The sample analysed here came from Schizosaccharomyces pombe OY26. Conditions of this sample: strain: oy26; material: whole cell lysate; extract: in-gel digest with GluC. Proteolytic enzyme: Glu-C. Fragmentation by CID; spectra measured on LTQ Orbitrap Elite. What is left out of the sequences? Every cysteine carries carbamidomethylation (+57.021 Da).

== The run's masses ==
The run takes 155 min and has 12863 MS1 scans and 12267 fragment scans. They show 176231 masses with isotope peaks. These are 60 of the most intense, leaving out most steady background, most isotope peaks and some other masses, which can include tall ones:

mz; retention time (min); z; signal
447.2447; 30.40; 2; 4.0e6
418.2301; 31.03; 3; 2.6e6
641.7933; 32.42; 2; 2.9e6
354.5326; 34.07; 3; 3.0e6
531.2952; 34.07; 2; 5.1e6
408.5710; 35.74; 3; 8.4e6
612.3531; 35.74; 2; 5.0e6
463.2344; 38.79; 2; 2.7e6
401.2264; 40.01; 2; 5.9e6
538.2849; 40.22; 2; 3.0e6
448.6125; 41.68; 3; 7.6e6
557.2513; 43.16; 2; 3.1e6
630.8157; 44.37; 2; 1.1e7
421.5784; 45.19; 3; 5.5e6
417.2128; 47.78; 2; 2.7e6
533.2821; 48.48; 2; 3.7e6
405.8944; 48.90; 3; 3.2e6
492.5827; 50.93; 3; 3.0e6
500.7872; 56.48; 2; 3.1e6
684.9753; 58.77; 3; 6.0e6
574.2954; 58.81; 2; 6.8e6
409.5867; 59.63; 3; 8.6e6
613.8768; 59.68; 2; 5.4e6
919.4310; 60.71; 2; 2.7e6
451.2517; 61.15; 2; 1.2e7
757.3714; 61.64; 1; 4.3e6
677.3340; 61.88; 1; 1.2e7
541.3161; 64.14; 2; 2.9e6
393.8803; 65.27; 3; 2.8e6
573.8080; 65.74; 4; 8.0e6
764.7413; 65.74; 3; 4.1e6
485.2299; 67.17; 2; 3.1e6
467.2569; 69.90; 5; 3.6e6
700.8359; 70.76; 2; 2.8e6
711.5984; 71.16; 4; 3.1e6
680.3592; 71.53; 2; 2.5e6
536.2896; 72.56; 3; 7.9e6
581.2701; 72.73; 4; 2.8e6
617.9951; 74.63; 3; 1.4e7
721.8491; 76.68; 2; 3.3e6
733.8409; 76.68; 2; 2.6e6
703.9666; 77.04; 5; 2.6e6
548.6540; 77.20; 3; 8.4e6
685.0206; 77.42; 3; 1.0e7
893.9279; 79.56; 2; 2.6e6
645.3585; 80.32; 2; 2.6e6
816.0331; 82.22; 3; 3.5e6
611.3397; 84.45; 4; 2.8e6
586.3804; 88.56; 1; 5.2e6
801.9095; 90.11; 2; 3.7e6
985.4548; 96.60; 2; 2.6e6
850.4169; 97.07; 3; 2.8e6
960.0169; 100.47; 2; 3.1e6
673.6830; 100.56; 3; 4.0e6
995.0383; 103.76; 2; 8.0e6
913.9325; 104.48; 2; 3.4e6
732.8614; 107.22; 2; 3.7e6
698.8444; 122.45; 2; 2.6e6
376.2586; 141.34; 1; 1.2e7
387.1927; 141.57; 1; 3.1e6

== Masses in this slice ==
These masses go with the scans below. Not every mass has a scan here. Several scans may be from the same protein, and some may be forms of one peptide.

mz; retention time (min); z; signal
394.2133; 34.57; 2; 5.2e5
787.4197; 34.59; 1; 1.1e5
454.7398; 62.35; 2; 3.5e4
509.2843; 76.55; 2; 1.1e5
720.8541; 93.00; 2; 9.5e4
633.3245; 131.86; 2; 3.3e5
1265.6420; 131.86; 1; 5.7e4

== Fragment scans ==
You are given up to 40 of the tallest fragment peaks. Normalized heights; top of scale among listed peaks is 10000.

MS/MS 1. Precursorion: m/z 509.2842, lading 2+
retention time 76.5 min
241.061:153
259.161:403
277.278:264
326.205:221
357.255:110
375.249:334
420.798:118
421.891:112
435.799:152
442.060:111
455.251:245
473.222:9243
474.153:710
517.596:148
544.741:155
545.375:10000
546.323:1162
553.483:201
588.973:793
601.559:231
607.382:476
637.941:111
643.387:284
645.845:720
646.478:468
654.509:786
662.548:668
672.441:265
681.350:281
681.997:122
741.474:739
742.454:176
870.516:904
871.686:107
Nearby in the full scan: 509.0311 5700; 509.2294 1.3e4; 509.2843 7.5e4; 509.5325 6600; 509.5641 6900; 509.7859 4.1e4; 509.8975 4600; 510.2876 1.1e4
Best candidate: KFVGIPVEE
How sure: firm, 99%
From: Dihydrofolate reductase (dfr1, P36591)
Ions assigned:
375.25,b3+
473.22,y4+
741.47,b7+
870.52,b8+

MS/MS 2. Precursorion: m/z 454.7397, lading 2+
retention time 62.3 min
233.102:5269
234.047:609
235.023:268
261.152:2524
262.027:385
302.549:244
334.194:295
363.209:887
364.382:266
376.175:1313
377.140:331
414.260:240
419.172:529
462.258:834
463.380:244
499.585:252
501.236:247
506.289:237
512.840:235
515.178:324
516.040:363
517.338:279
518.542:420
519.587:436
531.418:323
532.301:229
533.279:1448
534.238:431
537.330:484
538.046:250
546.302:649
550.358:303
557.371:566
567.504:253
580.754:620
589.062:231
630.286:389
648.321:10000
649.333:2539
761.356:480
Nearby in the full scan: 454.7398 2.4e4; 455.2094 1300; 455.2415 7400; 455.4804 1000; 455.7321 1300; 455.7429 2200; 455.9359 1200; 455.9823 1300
Best candidate: FLDAVKSE
How sure: firm, 99%
From: Probable isocitrate dehydrogenase [NADP], mitochondrial (idp1, O14254)
Ions assigned:
261.15,b2+
376.18,b3+
462.26,y4+
533.28,y5+
546.30,b5+
630.29,y6-H2O+
648.32,y6+
649.33,y6+ iso1

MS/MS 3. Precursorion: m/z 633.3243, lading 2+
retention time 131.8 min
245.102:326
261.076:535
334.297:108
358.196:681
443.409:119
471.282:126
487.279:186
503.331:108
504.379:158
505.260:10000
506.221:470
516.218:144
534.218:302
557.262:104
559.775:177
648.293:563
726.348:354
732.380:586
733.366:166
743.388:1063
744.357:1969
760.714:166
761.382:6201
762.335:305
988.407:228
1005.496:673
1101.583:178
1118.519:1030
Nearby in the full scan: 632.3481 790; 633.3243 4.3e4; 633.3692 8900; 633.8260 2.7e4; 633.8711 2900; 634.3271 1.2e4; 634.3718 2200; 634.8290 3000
Best candidate: FADSLNIPFLE
How sure: good, 90%
From: GTP-binding protein ypt1 (ypt1, P11620)
Ions assigned:
505.26,y4+
648.29,b6+
732.38,y6+
761.38,b7+
1005.50,b9+

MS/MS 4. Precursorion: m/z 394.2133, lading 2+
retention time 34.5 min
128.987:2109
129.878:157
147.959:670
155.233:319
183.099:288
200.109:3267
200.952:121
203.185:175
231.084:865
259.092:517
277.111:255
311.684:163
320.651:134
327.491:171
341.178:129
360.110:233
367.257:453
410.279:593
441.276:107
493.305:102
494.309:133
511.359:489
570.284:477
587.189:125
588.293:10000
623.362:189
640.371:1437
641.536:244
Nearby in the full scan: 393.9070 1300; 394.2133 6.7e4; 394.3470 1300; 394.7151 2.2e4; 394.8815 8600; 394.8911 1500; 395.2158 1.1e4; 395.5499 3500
Best candidate: AKPITEE
How sure: firm, 99%
From: Large ribosomal subunit protein eL13 (rpl13, O74175)
Ions assigned:
259.09,y2-H2O+
277.11,y2+
311.68,b6-H2O++
410.28,b4+
493.31,b5-H2O+
494.31,b5-NH3+
570.28,y5-H2O+
588.29,y5+
623.36,b6-NH3+
640.37,b6+

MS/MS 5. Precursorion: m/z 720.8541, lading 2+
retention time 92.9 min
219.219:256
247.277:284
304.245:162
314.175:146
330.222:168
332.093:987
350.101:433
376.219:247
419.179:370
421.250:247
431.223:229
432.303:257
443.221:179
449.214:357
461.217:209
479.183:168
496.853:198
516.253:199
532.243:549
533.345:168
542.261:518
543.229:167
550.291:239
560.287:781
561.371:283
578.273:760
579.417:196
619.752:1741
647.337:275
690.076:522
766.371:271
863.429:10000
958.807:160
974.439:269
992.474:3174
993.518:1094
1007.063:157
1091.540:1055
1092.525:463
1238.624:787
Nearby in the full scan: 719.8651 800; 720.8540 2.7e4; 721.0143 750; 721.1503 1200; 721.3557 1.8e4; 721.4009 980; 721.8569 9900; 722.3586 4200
Best candidate: TTFVEPFSIDRE
How sure: firm, 99%
From: Proteasomal ubiquitin receptor ADRM1 homolog rpn1302 (rpn1302, Q9USM1)
Ions assigned:
419.18,y3+
431.22,b4-H2O+
550.29,a5+
560.29,b5-H2O+
578.27,b5+
647.34,b11++
766.37,y6+
863.43,y7+
974.44,y8-H2O+
992.47,y8+
1091.54,y9+
1092.53,y9+ iso1
1238.62,y10+

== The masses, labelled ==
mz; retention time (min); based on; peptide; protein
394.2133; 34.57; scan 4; AKPITEE; rpl13
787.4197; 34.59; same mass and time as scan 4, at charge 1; AKPITEE; rpl13
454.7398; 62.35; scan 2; FLDAVKSE; idp1
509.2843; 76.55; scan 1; KFVGIPVEE; dfr1
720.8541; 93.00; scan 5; TTFVEPFSIDRE; rpn1302
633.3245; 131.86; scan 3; FADSLNIPFLE; ypt1
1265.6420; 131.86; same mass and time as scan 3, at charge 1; FADSLNIPFLE; ypt1